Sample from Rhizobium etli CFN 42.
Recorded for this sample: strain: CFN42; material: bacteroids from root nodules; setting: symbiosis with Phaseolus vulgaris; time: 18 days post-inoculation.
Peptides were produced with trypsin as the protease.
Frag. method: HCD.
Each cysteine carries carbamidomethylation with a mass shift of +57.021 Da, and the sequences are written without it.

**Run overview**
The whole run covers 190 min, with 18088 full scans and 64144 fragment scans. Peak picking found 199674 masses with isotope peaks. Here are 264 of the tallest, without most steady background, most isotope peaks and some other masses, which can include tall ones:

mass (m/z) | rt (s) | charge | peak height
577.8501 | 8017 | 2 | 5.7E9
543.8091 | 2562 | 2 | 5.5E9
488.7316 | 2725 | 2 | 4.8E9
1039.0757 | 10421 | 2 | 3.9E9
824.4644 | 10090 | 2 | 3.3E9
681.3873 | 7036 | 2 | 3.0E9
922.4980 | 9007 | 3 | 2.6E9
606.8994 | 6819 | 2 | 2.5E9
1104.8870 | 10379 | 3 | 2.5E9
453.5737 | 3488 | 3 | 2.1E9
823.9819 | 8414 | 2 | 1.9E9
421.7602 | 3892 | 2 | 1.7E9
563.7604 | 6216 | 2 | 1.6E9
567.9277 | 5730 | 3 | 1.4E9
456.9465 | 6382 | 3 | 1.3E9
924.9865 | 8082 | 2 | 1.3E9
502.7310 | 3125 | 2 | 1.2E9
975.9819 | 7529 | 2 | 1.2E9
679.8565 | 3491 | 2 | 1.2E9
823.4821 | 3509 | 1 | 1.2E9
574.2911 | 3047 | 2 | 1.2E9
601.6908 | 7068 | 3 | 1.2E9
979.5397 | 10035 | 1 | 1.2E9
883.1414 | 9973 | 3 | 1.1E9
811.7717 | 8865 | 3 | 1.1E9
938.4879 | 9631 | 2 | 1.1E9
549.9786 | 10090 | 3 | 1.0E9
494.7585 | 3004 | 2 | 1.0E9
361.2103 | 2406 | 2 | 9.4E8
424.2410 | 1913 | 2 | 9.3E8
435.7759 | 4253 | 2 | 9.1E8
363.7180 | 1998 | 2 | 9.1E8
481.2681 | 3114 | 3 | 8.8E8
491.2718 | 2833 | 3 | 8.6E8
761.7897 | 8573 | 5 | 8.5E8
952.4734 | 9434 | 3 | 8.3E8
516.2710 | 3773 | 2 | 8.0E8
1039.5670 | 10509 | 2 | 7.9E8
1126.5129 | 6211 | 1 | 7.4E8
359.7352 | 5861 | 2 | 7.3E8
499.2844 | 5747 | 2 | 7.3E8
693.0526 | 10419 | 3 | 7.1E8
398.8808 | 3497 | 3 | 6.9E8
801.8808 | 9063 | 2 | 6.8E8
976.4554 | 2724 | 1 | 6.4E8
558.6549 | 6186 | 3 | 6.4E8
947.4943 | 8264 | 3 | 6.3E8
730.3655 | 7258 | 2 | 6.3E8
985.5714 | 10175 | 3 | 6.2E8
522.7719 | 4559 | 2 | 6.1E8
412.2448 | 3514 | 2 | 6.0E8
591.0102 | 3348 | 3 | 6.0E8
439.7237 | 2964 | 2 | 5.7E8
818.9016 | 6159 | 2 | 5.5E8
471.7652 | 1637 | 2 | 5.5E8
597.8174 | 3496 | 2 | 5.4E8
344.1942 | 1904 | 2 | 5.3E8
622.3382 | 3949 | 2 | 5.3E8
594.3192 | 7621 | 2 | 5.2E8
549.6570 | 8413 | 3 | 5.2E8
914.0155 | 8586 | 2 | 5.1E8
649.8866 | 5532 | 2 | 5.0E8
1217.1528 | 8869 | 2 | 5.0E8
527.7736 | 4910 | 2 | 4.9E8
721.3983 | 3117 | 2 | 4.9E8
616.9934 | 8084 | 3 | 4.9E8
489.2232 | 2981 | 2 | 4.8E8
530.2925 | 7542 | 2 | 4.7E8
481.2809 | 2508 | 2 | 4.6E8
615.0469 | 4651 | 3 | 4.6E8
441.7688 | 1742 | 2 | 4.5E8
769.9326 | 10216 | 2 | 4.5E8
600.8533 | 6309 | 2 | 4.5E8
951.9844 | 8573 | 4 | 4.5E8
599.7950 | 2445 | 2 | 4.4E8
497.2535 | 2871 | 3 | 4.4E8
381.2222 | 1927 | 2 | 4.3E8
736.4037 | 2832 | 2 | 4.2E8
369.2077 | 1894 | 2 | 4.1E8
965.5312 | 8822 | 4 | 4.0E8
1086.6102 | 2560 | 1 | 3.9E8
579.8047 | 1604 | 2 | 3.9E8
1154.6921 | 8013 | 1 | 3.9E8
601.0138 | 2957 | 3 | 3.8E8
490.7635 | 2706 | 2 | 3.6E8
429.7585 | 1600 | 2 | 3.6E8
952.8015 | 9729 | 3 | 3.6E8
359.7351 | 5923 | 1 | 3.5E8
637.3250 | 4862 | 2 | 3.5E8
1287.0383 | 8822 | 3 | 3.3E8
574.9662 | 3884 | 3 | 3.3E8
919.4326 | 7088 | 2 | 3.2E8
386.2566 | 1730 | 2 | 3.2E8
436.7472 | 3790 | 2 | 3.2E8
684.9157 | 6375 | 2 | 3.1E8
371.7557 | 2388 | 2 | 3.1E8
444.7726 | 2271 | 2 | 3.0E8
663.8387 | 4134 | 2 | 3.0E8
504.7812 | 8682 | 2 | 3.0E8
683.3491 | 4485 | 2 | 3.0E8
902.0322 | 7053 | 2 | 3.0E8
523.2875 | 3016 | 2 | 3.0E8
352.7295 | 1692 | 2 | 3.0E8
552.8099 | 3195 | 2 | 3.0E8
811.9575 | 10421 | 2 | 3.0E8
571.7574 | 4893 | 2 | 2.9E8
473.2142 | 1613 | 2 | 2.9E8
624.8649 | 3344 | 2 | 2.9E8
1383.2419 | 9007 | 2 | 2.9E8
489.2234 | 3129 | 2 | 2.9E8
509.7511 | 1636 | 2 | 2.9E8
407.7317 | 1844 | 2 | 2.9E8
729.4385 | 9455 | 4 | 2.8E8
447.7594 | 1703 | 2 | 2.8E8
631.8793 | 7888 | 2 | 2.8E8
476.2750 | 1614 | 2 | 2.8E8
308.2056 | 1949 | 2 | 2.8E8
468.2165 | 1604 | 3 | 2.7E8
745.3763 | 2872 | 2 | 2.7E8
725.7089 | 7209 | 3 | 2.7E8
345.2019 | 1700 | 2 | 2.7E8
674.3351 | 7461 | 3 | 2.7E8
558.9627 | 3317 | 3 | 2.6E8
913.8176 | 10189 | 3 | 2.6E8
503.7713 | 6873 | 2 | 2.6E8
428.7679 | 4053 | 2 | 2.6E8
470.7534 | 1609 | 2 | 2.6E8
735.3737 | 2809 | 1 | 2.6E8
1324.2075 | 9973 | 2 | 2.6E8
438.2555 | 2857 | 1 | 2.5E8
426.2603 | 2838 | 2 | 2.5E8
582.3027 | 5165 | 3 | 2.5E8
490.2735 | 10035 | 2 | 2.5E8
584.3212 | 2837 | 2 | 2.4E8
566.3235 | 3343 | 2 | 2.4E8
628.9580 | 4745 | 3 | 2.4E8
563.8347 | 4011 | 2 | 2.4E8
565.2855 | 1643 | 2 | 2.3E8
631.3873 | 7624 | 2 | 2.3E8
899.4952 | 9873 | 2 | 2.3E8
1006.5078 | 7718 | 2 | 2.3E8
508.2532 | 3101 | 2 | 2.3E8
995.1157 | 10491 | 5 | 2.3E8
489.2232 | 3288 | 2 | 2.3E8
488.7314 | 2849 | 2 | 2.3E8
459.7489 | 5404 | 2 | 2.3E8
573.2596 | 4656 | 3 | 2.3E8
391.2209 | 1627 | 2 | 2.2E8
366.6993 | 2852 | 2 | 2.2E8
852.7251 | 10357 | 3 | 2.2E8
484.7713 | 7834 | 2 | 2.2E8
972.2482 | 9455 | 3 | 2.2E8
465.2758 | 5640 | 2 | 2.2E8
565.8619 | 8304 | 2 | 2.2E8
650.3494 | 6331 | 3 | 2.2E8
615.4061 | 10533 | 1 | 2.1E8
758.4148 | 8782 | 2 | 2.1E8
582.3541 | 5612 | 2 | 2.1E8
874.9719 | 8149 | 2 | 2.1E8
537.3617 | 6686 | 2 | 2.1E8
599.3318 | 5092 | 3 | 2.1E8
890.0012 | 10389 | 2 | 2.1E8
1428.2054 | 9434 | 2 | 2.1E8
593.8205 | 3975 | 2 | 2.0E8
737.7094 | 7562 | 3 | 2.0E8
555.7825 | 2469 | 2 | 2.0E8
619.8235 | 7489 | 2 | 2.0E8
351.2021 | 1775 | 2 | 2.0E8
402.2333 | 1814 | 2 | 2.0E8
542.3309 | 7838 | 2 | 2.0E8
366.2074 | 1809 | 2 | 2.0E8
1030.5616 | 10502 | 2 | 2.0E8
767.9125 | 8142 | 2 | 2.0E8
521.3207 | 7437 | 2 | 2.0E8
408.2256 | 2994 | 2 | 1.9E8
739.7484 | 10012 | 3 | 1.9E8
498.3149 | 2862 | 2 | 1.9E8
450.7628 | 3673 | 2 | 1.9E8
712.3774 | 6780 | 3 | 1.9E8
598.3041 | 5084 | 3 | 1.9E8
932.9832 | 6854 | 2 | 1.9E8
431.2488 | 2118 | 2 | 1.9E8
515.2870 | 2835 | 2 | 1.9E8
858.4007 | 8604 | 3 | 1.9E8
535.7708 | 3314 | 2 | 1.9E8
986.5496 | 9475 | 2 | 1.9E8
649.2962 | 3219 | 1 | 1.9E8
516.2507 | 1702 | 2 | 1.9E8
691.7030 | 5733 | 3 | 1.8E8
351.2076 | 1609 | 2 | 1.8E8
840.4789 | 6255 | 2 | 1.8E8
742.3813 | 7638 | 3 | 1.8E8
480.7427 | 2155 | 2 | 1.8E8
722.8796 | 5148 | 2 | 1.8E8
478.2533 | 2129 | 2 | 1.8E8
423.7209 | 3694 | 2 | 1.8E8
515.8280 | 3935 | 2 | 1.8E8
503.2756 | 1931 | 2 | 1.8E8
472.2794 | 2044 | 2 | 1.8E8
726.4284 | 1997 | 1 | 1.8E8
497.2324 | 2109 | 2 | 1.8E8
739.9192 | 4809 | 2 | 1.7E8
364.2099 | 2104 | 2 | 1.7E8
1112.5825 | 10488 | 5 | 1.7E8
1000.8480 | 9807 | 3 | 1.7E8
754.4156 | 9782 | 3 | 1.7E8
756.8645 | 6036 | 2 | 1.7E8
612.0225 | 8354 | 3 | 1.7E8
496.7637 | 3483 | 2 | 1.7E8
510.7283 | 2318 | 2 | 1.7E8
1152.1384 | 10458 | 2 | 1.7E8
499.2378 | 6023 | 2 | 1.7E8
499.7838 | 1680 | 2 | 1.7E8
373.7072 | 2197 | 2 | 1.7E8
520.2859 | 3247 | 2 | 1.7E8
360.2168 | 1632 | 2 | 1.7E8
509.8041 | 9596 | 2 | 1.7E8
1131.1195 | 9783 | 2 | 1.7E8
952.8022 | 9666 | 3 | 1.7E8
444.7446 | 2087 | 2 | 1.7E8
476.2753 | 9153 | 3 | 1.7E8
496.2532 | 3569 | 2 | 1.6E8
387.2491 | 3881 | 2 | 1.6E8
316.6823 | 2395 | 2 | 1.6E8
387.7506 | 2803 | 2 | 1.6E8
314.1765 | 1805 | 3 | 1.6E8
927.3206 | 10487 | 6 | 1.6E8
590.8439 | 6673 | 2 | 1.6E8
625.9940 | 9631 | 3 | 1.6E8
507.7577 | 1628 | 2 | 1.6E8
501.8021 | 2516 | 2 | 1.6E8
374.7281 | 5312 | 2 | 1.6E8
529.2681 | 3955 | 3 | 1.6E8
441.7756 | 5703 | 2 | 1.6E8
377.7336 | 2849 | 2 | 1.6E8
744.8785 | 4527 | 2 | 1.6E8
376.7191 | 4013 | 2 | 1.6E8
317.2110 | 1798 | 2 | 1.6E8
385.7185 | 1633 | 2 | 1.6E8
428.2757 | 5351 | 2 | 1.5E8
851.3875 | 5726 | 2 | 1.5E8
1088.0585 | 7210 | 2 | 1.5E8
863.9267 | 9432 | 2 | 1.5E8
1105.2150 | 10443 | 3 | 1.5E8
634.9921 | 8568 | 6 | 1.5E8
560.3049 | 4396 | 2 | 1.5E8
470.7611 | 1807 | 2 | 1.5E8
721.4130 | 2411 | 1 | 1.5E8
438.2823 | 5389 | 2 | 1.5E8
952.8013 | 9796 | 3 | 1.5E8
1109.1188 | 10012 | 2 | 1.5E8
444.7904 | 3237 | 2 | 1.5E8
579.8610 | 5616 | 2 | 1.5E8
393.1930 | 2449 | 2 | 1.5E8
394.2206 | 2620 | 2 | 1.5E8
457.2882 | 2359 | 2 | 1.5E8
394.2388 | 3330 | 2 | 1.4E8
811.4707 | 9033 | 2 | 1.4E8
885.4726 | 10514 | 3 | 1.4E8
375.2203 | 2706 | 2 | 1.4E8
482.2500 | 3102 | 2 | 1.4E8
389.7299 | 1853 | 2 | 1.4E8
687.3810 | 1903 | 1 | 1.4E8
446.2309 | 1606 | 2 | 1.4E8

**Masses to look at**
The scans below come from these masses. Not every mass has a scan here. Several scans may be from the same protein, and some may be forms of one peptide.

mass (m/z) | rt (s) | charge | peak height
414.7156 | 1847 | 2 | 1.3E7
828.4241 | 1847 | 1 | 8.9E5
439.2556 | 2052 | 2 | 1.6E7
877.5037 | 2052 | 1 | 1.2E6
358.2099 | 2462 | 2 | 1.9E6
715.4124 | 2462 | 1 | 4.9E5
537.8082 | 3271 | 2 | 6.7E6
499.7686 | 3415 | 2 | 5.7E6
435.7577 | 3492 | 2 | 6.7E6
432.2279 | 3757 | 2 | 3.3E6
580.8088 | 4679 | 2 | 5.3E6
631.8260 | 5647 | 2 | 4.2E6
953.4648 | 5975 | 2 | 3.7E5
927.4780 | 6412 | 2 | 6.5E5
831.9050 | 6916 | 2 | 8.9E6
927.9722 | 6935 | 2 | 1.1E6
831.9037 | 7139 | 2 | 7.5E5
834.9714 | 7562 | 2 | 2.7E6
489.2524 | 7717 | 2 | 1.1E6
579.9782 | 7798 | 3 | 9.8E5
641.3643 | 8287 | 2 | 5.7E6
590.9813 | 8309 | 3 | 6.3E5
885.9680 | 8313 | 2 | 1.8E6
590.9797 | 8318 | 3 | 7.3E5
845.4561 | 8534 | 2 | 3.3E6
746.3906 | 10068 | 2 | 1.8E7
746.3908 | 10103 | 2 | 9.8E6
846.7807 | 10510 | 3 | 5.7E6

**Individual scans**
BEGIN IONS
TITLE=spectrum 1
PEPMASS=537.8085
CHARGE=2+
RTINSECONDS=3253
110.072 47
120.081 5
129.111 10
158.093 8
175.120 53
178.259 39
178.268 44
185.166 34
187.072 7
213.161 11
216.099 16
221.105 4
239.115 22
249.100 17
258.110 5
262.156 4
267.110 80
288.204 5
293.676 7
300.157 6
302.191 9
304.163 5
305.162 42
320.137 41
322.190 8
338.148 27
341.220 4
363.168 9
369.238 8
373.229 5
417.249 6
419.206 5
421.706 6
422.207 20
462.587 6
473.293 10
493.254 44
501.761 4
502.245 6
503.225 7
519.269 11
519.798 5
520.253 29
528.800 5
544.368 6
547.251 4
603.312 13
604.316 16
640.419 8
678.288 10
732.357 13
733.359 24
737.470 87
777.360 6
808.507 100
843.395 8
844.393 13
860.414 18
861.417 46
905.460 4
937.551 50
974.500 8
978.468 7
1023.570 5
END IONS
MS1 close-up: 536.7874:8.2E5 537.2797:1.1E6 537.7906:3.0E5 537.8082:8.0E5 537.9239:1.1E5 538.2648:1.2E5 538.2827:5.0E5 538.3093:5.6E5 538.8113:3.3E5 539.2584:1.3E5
Annotated peaks: y1 175.120; y2 288.204; y6 640.419; y7 737.470; y7^2 369.238; y8 808.507; y9 937.551; b2 267.110; b3 338.148; y1-NH3 158.093; b2-H2O 249.100; b3-H2O 320.137; a2 239.115; precursor-H2O^2 528.800; H immonium 110.072
Proposed sequence: HEAPPVGVLR - 99%
From: Elongation factor G (fusA1, Q2KBB2)
Looks chimeric with: VLQEGELER, 2+, precursor 536.79. Ions: b2 213.161; y2 304.163; b3 341.220; y3 417.249; y5 603.312; y6 732.357; y7 860.414

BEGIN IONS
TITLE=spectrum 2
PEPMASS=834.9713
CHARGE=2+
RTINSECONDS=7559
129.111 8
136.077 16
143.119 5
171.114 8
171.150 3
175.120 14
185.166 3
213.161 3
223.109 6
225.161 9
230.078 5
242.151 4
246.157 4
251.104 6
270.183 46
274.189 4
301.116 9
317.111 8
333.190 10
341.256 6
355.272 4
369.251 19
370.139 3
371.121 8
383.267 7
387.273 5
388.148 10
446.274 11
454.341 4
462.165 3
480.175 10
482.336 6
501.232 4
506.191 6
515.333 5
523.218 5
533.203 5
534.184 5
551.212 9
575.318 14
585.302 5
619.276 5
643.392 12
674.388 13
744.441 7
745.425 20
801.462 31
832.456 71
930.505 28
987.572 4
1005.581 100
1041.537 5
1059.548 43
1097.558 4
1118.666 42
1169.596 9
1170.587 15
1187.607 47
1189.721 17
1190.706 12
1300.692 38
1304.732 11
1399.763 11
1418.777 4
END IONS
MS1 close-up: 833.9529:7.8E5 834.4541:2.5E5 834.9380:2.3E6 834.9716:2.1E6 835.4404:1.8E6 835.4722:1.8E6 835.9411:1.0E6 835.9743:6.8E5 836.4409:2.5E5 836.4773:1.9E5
Annotated peaks: y1 175.120; y2 274.189; y3 387.273; y4 515.333; y6 643.392; y7 744.441; y8 801.462; y9 930.505; y10 1059.548; y11 1187.607; y12 1300.692; y13 1399.763; b2 171.114; b3 270.183; b4 369.251; b5 482.336; y10-H2O 1041.537; y11-H2O 1169.596; y11-NH3 1170.587; y11-H2O^2 585.302; a2 143.119; a4 341.256; a5 454.341; LV-CO internal 185.166; LV internal 213.161; LQ internal 242.151
Proposed sequence: GLVVLQEEGTGAQLVR - 99%
From: Elongation factor G (fusA1, Q2KBB2)

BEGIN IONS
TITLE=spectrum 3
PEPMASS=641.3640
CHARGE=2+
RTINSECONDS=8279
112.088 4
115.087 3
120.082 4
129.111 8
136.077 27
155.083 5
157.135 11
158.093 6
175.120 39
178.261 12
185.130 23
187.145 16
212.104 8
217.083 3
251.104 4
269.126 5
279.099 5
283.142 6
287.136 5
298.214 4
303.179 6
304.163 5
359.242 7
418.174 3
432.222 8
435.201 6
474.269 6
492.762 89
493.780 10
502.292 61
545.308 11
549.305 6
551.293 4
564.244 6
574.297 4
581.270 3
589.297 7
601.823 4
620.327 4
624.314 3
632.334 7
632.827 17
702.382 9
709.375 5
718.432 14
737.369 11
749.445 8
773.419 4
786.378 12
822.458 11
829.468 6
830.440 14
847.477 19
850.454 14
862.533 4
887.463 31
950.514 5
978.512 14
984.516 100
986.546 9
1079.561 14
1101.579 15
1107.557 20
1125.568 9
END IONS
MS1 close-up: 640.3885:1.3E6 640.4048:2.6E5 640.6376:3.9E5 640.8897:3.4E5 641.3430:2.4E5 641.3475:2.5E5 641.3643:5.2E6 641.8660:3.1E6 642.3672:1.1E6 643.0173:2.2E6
Annotated peaks: y1 175.120; y3 359.242; y4 474.269; y5 589.297; y6 702.382; y7 773.419; y8 830.440; y9 887.463; y10 984.516; y10^2 492.762; y11^2 549.305; b2 185.130; b3 298.214; y1-NH3 158.093; a2 157.135; PG internal 155.083; PGG internal 212.104; PGGA internal 283.142; R-NH3 immonium 112.088
Proposed sequence: ALIPGGALDDLAR - 99%
From: Elongation factor G (fusA1, Q2KBB2)

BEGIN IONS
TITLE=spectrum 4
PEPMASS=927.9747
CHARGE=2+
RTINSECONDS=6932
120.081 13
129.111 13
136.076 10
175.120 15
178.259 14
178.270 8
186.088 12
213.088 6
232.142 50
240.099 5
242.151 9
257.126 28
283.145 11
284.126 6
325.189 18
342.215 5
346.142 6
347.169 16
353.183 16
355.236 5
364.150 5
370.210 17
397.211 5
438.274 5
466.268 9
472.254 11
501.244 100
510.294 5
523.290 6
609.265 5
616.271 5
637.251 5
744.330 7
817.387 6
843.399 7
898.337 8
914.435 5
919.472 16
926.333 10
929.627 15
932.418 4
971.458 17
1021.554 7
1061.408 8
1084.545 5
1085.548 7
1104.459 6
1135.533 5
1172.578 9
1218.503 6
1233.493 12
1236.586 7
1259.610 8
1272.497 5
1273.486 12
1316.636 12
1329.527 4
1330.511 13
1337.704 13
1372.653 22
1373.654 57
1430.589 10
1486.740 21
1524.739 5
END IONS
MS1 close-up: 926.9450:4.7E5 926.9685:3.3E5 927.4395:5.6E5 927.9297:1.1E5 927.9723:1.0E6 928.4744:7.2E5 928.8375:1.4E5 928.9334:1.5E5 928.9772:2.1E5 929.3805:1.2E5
Annotated peaks: y1 175.120; y2 232.142; y3 347.169; y5 501.244; y6 616.271; y7 744.330; y8 843.399; y9 914.435; y10 971.458; y11 1084.545; y15 1372.653; b2 186.088; b3 257.126; b4 370.210; b3-NH3 240.099; b4-NH3 353.183; b5-NH3 466.268; b6-NH3 523.290; a4 342.215; DP internal 213.088; GAL internal 242.151; GALL internal 355.236
Proposed sequence: QGALLGGSSLGAVQDPGN(+0.98)GR - 99%
From: Elongation factor G (fusA1, Q2KBB2)

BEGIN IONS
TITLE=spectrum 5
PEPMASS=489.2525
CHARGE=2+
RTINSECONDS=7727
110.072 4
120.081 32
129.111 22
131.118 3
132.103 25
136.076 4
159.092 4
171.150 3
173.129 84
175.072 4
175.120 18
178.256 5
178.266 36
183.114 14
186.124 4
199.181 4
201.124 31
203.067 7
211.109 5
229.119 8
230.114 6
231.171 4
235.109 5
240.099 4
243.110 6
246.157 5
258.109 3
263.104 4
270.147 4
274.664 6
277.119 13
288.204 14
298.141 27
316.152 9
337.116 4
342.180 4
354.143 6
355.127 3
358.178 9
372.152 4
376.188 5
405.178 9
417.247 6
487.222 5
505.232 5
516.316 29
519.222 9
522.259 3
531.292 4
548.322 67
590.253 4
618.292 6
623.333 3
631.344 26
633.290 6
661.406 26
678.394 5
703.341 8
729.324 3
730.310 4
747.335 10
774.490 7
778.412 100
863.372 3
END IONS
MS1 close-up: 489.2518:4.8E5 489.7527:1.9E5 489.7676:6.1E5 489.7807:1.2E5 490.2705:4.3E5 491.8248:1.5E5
Annotated peaks: y1 132.103; y2 231.171; b2 229.119; b3 376.188; b4 505.232; b5 633.290; b6 747.335; b2-H2O 211.109; b3-H2O 358.178; b4-H2O 487.222; b6-H2O 729.324; b6-NH3 730.310; a2 201.124; F immonium 120.081
Proposed sequence: EVFEQNVL - 90%
From: Phosphate ABC transporter, substrate-binding protein (pstS, Q2KCV8)

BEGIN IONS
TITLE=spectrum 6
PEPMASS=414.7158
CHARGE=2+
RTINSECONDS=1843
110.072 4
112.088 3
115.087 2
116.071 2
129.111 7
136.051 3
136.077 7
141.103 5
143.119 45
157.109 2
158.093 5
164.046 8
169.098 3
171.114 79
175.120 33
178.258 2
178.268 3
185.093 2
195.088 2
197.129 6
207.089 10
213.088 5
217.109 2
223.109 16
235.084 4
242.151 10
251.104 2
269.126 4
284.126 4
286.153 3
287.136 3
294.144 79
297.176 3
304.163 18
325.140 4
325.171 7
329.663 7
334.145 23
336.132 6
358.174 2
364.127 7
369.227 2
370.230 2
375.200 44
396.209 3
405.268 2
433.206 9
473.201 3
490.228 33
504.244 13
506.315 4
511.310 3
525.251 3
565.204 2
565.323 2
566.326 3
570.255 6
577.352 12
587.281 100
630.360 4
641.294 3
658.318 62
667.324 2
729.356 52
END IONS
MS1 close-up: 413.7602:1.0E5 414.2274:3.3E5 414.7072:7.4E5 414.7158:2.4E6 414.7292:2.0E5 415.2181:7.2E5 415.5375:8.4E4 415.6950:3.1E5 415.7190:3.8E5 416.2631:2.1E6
Annotated peaks: y1 175.120; y2 304.163; y3 375.200; y4 490.228; y5 587.281; y5^2 294.144; y6 658.318; y6^2 329.663; y7 729.356; b2 171.114; b3 242.151; y1-H2O 157.109; y1-NH3 158.093; y2-H2O 286.153; y2-NH3 287.136; y3-NH3 358.174; y4-NH3 473.201; y5-NH3 570.255; y6-NH3 641.294; a2 143.119; AP-CO internal 141.103; AP internal 169.098; PD-CO internal 185.093; PD internal 213.088; APD internal 284.126; R-NH3 immonium 112.088
Proposed sequence: VAAPDAER - 99%
From: Phosphate ABC transporter, substrate-binding protein (pstS, Q2KCV8)

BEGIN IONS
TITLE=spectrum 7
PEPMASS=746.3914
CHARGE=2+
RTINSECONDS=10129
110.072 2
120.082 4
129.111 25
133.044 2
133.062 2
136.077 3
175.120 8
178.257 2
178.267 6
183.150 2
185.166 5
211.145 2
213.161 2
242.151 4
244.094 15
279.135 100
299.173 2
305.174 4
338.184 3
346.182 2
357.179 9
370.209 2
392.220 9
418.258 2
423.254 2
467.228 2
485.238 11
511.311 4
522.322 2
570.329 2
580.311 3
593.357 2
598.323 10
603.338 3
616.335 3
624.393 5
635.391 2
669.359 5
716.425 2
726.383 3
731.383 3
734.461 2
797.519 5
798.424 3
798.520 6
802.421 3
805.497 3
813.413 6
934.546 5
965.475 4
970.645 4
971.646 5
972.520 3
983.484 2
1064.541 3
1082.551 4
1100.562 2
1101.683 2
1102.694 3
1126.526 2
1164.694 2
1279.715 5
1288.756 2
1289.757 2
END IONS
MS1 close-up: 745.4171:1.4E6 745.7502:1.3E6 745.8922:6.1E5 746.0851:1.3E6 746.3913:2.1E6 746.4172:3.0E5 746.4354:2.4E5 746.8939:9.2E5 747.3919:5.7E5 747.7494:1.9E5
Annotated peaks: y2 279.135; y3 392.220; b2 244.094; b3 357.179; b4 485.238; b5 598.323; b6 669.359; b7 726.383; b8 813.413; b11 1100.562; b4-H2O 467.228; b5-H2O 580.311; b10-H2O 983.484; b11-H2O 1082.551; a5 570.329; LP-CO internal 183.150; VL-CO internal 185.166; LP internal 211.145; VL internal 213.161; QI internal 242.151; QIQ internal 370.209; Y immonium 136.077
Proposed sequence: DQIQIAGSSTVLPY - 99%
From: Phosphate ABC transporter, substrate-binding protein (pstS, Q2KCV8)

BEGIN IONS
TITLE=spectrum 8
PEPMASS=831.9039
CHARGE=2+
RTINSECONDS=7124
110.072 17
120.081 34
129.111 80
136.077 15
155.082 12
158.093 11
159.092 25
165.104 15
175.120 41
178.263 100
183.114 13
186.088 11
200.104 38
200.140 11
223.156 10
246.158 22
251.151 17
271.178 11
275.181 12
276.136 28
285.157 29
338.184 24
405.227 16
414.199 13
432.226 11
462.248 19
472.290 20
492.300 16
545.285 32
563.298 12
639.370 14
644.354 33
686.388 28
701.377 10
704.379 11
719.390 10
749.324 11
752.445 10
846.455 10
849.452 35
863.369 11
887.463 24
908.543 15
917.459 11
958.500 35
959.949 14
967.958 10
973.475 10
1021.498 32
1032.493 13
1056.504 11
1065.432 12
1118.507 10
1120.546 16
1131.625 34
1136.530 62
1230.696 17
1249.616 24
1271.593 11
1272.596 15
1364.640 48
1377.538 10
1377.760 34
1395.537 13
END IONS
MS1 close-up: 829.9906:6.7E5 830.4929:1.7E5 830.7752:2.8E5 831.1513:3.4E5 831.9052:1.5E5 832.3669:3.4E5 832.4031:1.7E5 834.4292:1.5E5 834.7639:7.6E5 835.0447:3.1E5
Annotated peaks: y1 175.120; y2 246.158; y6 686.388; y7 849.452; y9 1021.498; y10 1136.530; y11 1249.616; y12 1364.640; b3 200.104; b5 414.199; y1-NH3 158.093; y10-H2O 1118.507; Y immonium 136.077
Proposed sequence: GAAVDIDGDYPETLAR - 99%
From: Phosphate ABC transporter, substrate-binding protein (pstS, Q2KCV8)

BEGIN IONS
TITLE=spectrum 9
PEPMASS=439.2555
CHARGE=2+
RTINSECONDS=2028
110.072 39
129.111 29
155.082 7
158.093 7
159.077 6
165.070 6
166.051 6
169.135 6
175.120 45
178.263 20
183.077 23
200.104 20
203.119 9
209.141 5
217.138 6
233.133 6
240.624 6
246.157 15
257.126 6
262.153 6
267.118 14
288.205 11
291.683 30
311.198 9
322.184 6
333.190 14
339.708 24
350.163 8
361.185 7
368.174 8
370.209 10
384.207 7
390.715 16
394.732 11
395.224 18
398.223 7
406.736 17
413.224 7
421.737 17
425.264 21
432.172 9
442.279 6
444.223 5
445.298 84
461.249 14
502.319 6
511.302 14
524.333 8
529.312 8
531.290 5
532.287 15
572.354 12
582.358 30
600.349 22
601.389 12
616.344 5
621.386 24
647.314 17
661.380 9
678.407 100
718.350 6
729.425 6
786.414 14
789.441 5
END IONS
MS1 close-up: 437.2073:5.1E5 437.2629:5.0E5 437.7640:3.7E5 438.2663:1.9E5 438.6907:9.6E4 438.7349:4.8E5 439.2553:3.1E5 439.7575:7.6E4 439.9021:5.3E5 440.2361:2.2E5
Annotated peaks: y1 175.120; y2 288.205; y3 425.264; y4 524.333; y5 621.386; y5^2 311.198; y6 678.407; y6^2 339.708; b2 200.104; b3 257.126; y1-NH3 158.093; y6-NH3 661.380; y7-NH3 789.441; y7-NH3^2 395.224; b2-NH3 183.077; H immonium 110.072
Proposed sequence: AQGPVHLR - 99%
From: Elongation factor G (fusA1, Q2KBB2)
Looks chimeric with: RATISAADAQASR, 3+, precursor 439.90. Ions: y2 262.153; y3 333.190; b4 442.279; y4 461.249; b5 529.312; y5 532.287; b6 600.349; y6 647.314; y7 718.350; b8 786.414

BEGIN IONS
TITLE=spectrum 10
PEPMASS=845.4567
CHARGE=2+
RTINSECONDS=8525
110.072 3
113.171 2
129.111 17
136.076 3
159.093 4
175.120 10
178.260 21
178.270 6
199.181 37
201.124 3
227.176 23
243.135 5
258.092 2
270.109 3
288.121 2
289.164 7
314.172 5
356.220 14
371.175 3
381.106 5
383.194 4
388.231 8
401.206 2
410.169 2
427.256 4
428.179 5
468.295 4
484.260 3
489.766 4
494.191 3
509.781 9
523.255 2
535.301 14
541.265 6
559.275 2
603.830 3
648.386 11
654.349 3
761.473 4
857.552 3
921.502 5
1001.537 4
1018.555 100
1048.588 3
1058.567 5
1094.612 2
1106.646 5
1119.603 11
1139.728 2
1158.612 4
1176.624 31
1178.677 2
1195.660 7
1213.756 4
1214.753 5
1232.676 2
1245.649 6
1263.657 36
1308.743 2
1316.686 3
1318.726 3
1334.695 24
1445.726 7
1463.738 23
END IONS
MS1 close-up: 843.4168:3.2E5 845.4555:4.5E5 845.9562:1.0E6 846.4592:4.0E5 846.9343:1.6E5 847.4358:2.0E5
Annotated peaks: y1 175.120; y2 289.164; y3 388.231; y4 535.301; y5 648.386; y6 761.473; y7 921.502; y8 1018.555; y8^2 509.781; y9 1119.603; y10 1176.624; y11 1263.657; y12 1334.695; y13 1463.738; b2 227.176; b3 356.220; b4 427.256; y8-NH3 1001.537; y10-H2O 1158.612; y11-H2O 1245.649; y12-H2O 1316.686; y13-H2O 1445.726; b7-H2O 654.349; a2 199.181; IE internal 243.135; PC internal 258.092; EAS-H2O internal 270.109; EAS internal 288.121; IEA internal 314.172; PCI internal 371.175; IEAS internal 401.206; PCIL internal 484.260
Proposed sequence: IIEASGTPCILFVNR - 99%
From: Elongation factor G (fusA1, Q2KBB2)

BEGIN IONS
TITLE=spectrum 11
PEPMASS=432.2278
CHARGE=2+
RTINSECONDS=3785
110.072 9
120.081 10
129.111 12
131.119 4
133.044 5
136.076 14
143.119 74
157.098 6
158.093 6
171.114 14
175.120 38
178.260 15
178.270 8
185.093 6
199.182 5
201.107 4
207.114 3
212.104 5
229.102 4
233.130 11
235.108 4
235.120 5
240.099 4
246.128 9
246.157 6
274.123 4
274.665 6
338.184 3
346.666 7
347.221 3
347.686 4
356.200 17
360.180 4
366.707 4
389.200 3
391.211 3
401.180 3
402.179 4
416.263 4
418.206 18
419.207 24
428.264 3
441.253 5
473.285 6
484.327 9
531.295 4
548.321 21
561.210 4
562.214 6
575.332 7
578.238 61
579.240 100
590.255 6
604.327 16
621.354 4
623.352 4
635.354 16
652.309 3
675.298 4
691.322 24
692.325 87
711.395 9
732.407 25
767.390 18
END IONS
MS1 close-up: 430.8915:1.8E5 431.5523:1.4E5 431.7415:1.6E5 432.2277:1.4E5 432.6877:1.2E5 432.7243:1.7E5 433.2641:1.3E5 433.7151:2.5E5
Annotated peaks: y1 175.120; y2 338.184; y4 548.321; y4^2 274.665; y5 635.354; y6 732.407; y6^2 366.707; b2 229.102; y1-NH3 158.093; y4-NH3 531.295; a2 201.107; Y immonium 136.076
Proposed sequence: MPSPIYR - 99%
From: Elongation factor G (fusA1, Q2KBB2)

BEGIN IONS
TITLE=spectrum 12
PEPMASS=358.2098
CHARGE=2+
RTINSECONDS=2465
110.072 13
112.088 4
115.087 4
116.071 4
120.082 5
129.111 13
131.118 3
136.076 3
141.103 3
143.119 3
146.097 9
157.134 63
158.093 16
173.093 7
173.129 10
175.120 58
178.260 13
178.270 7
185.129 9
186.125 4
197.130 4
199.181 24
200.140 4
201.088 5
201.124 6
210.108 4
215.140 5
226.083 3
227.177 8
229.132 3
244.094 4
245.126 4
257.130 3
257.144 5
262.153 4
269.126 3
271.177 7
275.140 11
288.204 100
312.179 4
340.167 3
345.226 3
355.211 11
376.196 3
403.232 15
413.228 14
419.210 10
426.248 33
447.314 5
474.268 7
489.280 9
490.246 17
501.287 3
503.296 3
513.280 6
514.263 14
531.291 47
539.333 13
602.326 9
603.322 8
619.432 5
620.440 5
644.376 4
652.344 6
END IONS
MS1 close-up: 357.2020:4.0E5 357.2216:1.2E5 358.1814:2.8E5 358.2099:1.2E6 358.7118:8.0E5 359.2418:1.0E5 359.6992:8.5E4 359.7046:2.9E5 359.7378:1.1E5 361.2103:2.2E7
Annotated peaks: y1 175.120; y2 288.204; y3 345.226; y4 474.268; y5 531.291; y6 644.376; b2 185.129; y1-NH3 158.093; y2-NH3 271.177; y5-H2O 513.280; y5-NH3 514.263; y5-H2O^2 257.144; a2 157.134; GEG-H2O internal 226.083; GEG internal 244.094; R-NH3 immonium 112.088
Proposed sequence: ALGEGLR - 90%
From: a variant or close relative of Elongation factor G (fusA1, Q2KBB2)

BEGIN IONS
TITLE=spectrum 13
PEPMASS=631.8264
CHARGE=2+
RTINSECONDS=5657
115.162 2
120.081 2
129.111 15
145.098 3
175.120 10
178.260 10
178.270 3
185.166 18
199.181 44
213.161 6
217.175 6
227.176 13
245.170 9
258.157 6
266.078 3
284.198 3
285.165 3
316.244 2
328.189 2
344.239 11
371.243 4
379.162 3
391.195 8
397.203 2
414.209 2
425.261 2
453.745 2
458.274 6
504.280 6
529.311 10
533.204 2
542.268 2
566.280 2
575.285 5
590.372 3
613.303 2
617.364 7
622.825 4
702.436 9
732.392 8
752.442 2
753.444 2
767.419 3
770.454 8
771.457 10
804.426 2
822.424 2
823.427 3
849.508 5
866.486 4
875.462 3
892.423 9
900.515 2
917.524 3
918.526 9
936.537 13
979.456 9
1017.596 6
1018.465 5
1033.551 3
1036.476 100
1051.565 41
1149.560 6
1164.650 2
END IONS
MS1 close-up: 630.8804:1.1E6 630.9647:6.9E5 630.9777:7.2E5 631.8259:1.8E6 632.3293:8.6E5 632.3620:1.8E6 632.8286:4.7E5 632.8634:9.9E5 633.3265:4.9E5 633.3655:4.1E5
Annotated peaks: y1 175.120; y3 391.195; y4 504.280; y5 617.364; y6 732.392; y7 892.423; y8 979.456; y9 1036.476; y10 1149.560; y10^2 575.285; b2 227.176; b3 284.198; y9-H2O 1018.465; y10-H2O^2 566.280; a2 199.181; precursor-H2O^2 622.825
Proposed sequence: IIGSCDLISER - 99%
From: Elongation factor G (fusA1, Q2KBB2)

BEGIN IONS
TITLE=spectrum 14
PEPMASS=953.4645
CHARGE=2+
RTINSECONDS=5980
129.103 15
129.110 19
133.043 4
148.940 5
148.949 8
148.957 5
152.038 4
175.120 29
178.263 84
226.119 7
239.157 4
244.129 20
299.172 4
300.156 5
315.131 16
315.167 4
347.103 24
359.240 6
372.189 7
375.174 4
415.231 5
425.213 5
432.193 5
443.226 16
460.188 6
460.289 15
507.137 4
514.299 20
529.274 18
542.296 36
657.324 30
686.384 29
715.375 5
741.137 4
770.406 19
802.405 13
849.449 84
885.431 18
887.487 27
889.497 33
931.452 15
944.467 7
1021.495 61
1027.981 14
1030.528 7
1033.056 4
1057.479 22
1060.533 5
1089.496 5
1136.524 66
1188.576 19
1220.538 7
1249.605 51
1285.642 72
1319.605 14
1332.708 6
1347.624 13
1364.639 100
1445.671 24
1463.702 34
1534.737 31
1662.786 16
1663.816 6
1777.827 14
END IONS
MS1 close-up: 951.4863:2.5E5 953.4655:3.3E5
Against scan 8, this peptide measures about 243.12 Da heavier. Recurring here: scan 8's y1, y6, y7, y9, y10, y11 and y12. Moved by the same mass: scan 8's b3 to 443.226 (b5 here), b5 to 657.324 (b7 here).
Annotated peaks: y1 175.120; y3 359.240; y4 460.289; y6 686.384; y7 849.449; y9 1021.495; y10 1136.524; y11 1249.605; y12 1364.639; y13 1463.702; y14 1534.737; y16 1662.786; y17 1777.827; b2 244.129; b4 372.189; b5 443.226; b6 542.296; b7 657.324; b8 770.406; b9 885.431; b11 1057.479; b12 1220.538; b2-H2O 226.119; b5-H2O 425.213; a5 415.231; a6 514.299; precursor-H2O^2 944.467; GAAV internal 299.172; DGAA internal 315.131
Proposed sequence: KDGAAVDIDGDYPETLAR - 99%
From: Phosphate ABC transporter, substrate-binding protein (pstS, Q2KCV8)

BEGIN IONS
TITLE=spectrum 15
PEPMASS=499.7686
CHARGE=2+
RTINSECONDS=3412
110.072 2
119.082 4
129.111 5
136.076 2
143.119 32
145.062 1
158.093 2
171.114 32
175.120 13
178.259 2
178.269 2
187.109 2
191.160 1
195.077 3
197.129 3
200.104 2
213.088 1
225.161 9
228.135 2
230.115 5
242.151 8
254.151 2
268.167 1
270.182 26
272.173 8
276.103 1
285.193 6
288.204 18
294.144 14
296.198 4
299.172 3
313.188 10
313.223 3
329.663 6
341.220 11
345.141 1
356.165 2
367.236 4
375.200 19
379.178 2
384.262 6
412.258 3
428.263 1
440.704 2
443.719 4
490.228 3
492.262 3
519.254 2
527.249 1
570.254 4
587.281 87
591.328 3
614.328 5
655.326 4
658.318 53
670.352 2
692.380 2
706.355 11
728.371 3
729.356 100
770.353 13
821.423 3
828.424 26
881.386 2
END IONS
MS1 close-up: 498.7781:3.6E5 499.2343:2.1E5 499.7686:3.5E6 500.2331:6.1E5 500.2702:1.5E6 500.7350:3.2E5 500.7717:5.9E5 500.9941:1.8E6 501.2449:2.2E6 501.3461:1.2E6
Against scan 6, the neutral mass is about 170.11 Da heavier. Shared peaks include scan 6's y1, y3, y4, y5, y5^2, y6, y6^2 and y7. Moved by the same mass: that scan's b2 to 341.220 (b4 here), b3 to 412.258 (b5 here).
Annotated peaks: y1 175.120; y3 375.200; y4 490.228; y5 587.281; y5^2 294.144; y6 658.318; y6^2 329.663; y7 729.356; y8 828.424; b2 171.114; b3 270.182; b4 341.220; b5 412.258; y1-NH3 158.093; y5-NH3 570.254; a2 143.119; a4 313.223; a5 384.262; PD internal 213.088; VAA internal 242.151
Proposed sequence: GLVAAPDAER - 99%
From: Phosphate ABC transporter, substrate-binding protein (pstS, Q2KCV8)

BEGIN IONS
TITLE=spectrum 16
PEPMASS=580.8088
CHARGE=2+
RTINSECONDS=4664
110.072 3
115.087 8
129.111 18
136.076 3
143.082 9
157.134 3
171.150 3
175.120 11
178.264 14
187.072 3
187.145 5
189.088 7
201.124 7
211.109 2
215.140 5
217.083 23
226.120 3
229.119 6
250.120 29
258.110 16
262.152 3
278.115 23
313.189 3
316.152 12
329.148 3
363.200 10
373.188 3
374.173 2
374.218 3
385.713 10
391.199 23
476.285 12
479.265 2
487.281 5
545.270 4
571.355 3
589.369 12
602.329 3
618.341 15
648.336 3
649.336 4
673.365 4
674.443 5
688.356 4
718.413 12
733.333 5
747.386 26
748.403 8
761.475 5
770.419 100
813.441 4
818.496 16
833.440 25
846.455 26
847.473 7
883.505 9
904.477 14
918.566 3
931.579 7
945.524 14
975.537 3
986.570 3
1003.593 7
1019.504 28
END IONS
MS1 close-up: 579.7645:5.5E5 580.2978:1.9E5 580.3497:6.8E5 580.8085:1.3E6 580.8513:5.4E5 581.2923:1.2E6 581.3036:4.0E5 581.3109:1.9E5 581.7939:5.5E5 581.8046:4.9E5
Annotated peaks: y1 175.120; y4 374.218; y6 602.329; y7 673.365; y8 770.419; y8^2 385.713; y9 883.505; b2 278.115; b3 391.199; b3-H2O 373.188; b3-NH3 374.173; a2 250.120; Y immonium 136.076
Proposed sequence: NYIPAVEAGAR - 99%
From: Elongation factor G (fusA1, Q2KBB2)
Looks chimeric with: AADADELLTSR, 2+, precursor 581.29. Ions: b2 143.082; b3 258.110; y2 262.152; b4 329.148; y3 363.200; y4 476.285; y5 589.369; y6 718.413; y7 833.440; y8 904.477; y9 1019.504

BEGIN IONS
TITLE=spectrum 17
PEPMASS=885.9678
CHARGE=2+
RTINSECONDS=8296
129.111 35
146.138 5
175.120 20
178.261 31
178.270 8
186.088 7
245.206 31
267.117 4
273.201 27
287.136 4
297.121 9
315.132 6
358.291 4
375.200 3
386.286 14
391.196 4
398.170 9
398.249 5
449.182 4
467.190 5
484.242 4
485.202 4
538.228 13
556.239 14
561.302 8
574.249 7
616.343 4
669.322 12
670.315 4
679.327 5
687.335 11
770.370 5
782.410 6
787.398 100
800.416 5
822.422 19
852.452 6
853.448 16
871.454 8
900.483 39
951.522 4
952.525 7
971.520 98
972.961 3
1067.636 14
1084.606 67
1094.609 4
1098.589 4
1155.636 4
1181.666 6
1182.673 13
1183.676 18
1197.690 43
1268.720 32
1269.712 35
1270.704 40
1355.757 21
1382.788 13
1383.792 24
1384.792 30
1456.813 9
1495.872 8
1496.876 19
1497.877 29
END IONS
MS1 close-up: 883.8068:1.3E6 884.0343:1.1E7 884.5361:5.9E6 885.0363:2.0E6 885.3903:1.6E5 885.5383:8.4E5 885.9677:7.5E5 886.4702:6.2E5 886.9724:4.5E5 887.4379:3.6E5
Annotated peaks: y1 175.120; y3 375.200; y5 561.302; y7 787.398; y8 900.483; y9 971.520; y10 1084.606; y11 1197.690; y12 1268.720; y13 1355.757; y14 1456.813; b3 315.132; b6 574.249; b7 687.335; b8 800.416; b9 871.454; y7-NH3 770.370; b3-H2O 297.121; b4-H2O 398.170; b5-H2O 485.202; b6-H2O 556.239; b7-H2O 669.322; b8-H2O 782.410; b9-H2O 853.448; a3 287.136; GQ internal 186.088; PESVA internal 484.242
Proposed sequence: EGQTSALIAIPESVAER - 99%
From: Elongation factor G (fusA1, Q2KBB2)

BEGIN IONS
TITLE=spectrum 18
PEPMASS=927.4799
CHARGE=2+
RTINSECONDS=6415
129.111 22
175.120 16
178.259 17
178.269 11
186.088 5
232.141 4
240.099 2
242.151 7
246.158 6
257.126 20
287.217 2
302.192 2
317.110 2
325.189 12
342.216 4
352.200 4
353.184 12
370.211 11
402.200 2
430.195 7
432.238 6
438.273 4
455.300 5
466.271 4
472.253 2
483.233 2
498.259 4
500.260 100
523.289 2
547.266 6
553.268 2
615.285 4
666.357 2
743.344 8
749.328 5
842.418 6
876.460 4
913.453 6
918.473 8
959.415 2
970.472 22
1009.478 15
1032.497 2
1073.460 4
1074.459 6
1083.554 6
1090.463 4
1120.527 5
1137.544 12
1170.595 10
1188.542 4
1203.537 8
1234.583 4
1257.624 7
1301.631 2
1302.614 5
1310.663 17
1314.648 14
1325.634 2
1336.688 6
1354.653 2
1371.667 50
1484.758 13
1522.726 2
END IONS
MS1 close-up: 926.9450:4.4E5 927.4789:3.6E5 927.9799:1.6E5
Against scan 4, this peptide measures about 0.99 Da lighter. Recurring here: scan 4's b2, b3, b4, y1 and y2. Shifted by that mass: scan 4's y5 to 500.260, y6 to 615.285, y7 to 743.344, y8 to 842.418, y9 to 913.453.
Annotated peaks: y1 175.120; y2 232.141; y5 500.260; y6 615.285; y7 743.344; y8 842.418; y9 913.453; y10 970.472; y11 1083.554; y12 1170.595; y13 1257.624; y14 1314.648; y15 1371.667; y16 1484.758; b2 186.088; b3 257.126; b4 370.211; y5-NH3 483.233; y15-NH3 1354.653; b3-NH3 240.099; b4-H2O 352.200; b4-NH3 353.184; b5-NH3 466.271; b6-NH3 523.289; b8-H2O 666.357; b15-H2O 1336.688; a4 342.216; precursor-H2O^2 918.473; GAL internal 242.151
Proposed sequence: QGALLGGSSLGAVQDPGNGR - 99%
From: Elongation factor G (fusA1, Q2KBB2)

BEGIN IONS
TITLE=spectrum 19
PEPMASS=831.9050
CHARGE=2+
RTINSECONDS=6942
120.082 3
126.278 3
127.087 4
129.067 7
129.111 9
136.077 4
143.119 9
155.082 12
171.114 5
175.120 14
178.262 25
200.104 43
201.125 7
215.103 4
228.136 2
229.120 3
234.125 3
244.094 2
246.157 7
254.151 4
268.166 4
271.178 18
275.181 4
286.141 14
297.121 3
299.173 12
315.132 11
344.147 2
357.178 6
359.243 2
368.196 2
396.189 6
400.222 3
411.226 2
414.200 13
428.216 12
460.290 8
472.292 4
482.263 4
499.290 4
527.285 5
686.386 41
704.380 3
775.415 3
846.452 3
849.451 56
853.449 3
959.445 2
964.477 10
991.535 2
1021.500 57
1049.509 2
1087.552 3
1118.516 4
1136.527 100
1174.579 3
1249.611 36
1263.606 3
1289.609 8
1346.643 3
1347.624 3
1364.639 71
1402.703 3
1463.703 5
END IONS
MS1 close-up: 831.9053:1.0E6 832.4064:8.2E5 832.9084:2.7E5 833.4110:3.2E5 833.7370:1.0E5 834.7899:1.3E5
Same precursor as scan 8, but 3 min earlier. Recurring here: that scan's y1, y2, y6, y7, y9, y10, y11 and y12.
Annotated peaks: y1 175.120; y2 246.157; y3 359.243; y4 460.290; y6 686.386; y7 849.451; y8 964.477; y9 1021.500; y10 1136.527; y11 1249.611; y12 1364.639; y13 1463.703; b2 129.067; b3 200.104; b4 299.173; b5 414.200; b6 527.285; y10-H2O 1118.516; y12-NH3 1347.624; b5-H2O 396.189; a4 271.178; a6 499.290; AV-CO internal 143.119; AV internal 171.114; DI-CO internal 201.125; VD internal 215.103; DI internal 229.120; AVD internal 286.141; DID internal 344.147; AAVD internal 357.178; Y immonium 136.077
Proposed sequence: GAAVDIDGDYPETLAR - 99%
From: Phosphate ABC transporter, substrate-binding protein (pstS, Q2KCV8)

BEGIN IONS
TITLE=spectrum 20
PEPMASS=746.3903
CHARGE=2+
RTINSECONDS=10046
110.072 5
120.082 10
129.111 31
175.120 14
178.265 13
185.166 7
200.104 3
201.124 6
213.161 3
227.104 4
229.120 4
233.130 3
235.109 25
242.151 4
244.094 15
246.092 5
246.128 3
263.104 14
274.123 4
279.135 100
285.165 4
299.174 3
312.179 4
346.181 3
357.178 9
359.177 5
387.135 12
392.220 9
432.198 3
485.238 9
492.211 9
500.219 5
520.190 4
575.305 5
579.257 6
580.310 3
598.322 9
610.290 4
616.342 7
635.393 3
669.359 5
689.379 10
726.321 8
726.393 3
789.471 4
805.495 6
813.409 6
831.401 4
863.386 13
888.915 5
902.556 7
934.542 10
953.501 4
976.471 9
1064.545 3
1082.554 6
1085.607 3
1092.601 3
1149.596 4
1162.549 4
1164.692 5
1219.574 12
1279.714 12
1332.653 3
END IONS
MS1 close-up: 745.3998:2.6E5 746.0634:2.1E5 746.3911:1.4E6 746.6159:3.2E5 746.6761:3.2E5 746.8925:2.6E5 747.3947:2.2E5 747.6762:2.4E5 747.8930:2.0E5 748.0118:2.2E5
The same precursor as scan 7. Recurring here: that scan's b2, b3, b4, b5, b6, b8, y2 and y3.
Annotated peaks: y2 279.135; y3 392.220; b2 244.094; b3 357.178; b4 485.238; b5 598.322; b6 669.359; b8 813.409; b5-H2O 580.310; b11-H2O 1082.554; IAG internal 242.151
Proposed sequence: DQIQIAGSSTVLPY - 99%
From: Phosphate ABC transporter, substrate-binding protein (pstS, Q2KCV8)

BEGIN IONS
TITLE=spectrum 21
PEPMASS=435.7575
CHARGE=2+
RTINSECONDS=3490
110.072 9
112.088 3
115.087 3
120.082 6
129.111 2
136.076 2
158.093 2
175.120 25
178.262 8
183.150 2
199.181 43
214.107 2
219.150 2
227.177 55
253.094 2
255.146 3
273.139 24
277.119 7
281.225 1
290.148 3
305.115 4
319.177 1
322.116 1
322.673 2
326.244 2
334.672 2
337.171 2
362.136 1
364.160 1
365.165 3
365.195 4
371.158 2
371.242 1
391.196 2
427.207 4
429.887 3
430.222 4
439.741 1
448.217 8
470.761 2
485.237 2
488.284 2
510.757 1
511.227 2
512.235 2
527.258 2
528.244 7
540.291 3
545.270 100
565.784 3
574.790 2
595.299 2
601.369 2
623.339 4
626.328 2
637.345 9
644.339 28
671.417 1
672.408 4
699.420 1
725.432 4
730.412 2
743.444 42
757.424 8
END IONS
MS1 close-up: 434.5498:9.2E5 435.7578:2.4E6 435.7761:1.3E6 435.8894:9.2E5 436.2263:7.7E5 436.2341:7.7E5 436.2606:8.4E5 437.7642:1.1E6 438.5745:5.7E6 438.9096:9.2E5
Annotated peaks: y1 175.120; y3 391.196; y4 448.217; y5 545.270; y5^2 273.139; y6 644.339; y6^2 322.673; y7 757.424; b2 227.177; b3 326.244; y1-NH3 158.093; y5-H2O 527.258; y5-NH3 528.244; y6-H2O 626.328; a2 199.181; PGSE internal 371.158; R-NH3 immonium 112.088
Proposed sequence: ILVPGSER - 99%
From: Elongation factor G (fusA1, Q2KBB2)

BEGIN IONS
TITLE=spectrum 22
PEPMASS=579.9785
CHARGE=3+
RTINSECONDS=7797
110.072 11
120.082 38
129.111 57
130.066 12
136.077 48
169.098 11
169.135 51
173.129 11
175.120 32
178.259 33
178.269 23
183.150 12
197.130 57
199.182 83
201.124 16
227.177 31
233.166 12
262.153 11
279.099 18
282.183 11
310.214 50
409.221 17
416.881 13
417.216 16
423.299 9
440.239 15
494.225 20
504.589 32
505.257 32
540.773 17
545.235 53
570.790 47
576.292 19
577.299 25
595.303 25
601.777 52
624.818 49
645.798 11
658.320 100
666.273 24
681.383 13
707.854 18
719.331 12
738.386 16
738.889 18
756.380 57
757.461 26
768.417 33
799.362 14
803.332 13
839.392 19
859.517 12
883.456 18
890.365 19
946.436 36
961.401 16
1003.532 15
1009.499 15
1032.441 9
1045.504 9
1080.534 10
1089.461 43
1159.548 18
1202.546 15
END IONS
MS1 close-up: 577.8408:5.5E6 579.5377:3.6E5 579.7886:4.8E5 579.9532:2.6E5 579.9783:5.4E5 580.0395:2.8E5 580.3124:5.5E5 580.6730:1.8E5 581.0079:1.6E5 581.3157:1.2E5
Annotated peaks: y1 175.120; y4 494.225; y6 666.273; y7 803.332; y8 890.365; y9 961.401; y10 1032.441; y11 1089.461; y11^2 545.235; y12 1202.546; y12^2 601.777; y13^2 658.320; y14^2 707.854; y15^2 756.380; y15^3 504.589; b2 227.177; b4 423.299; a2 199.182; IPV internal 310.214; H immonium 110.072
Proposed sequence: IIPVLIGAASHGN(+0.98)GMMR - 95%
From: Elongation factor G (fusA1, Q2KBB2)

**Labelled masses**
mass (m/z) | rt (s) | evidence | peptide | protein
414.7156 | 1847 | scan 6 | VAAPDAER | pstS
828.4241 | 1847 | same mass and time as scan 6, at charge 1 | VAAPDAER | pstS
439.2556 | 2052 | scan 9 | AQGPVHLR | fusA1
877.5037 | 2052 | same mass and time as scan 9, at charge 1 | AQGPVHLR | fusA1
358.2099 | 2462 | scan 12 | ALGEGLR | a variant or close relative of fusA1
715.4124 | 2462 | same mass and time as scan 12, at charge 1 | ALGEGLR | a variant or close relative of fusA1
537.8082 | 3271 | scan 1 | HEAPPVGVLR | fusA1
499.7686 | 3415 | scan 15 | GLVAAPDAER | pstS
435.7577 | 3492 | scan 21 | ILVPGSER | fusA1
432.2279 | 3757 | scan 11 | MPSPIYR | fusA1
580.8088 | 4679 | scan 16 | NYIPAVEAGAR | fusA1
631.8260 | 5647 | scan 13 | IIGSCDLISER | fusA1
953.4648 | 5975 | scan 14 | KDGAAVDIDGDYPETLAR | pstS
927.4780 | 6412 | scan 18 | QGALLGGSSLGAVQDPGNGR | fusA1
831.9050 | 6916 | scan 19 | GAAVDIDGDYPETLAR | pstS
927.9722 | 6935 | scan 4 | QGALLGGSSLGAVQDPGN(+0.98)GR | fusA1
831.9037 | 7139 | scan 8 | GAAVDIDGDYPETLAR | pstS
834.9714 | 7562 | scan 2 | GLVVLQEEGTGAQLVR | fusA1
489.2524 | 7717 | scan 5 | EVFEQNVL | pstS
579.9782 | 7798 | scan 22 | IIPVLIGAASHGN(+0.98)GMMR | fusA1
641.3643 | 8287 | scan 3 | ALIPGGALDDLAR | fusA1
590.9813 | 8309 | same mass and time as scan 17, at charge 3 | EGQTSALIAIPESVAER | fusA1
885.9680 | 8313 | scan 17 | EGQTSALIAIPESVAER | fusA1
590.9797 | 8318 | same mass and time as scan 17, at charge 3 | EGQTSALIAIPESVAER | fusA1
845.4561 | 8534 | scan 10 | IIEASGTPCILFVNR | fusA1
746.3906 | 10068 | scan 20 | DQIQIAGSSTVLPY | pstS
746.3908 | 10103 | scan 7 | DQIQIAGSSTVLPY | pstS
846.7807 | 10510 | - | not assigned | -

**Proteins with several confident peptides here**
- Scans 1, 2, 3, 4, 9, 10, 11, 12, 13, 16, 17, 18, 21 and 22: 13 peptides of Elongation factor G (fusA1, Q2KBB2) or of its close relatives.
- Scans 5, 6, 7, 8, 14, 15, 19 and 20: 6 peptides of Phosphate ABC transporter, substrate-binding protein (pstS, Q2KCV8). These scans cover residues 25-38, 179-186, 218-235 and 322-331 of its 344 residues.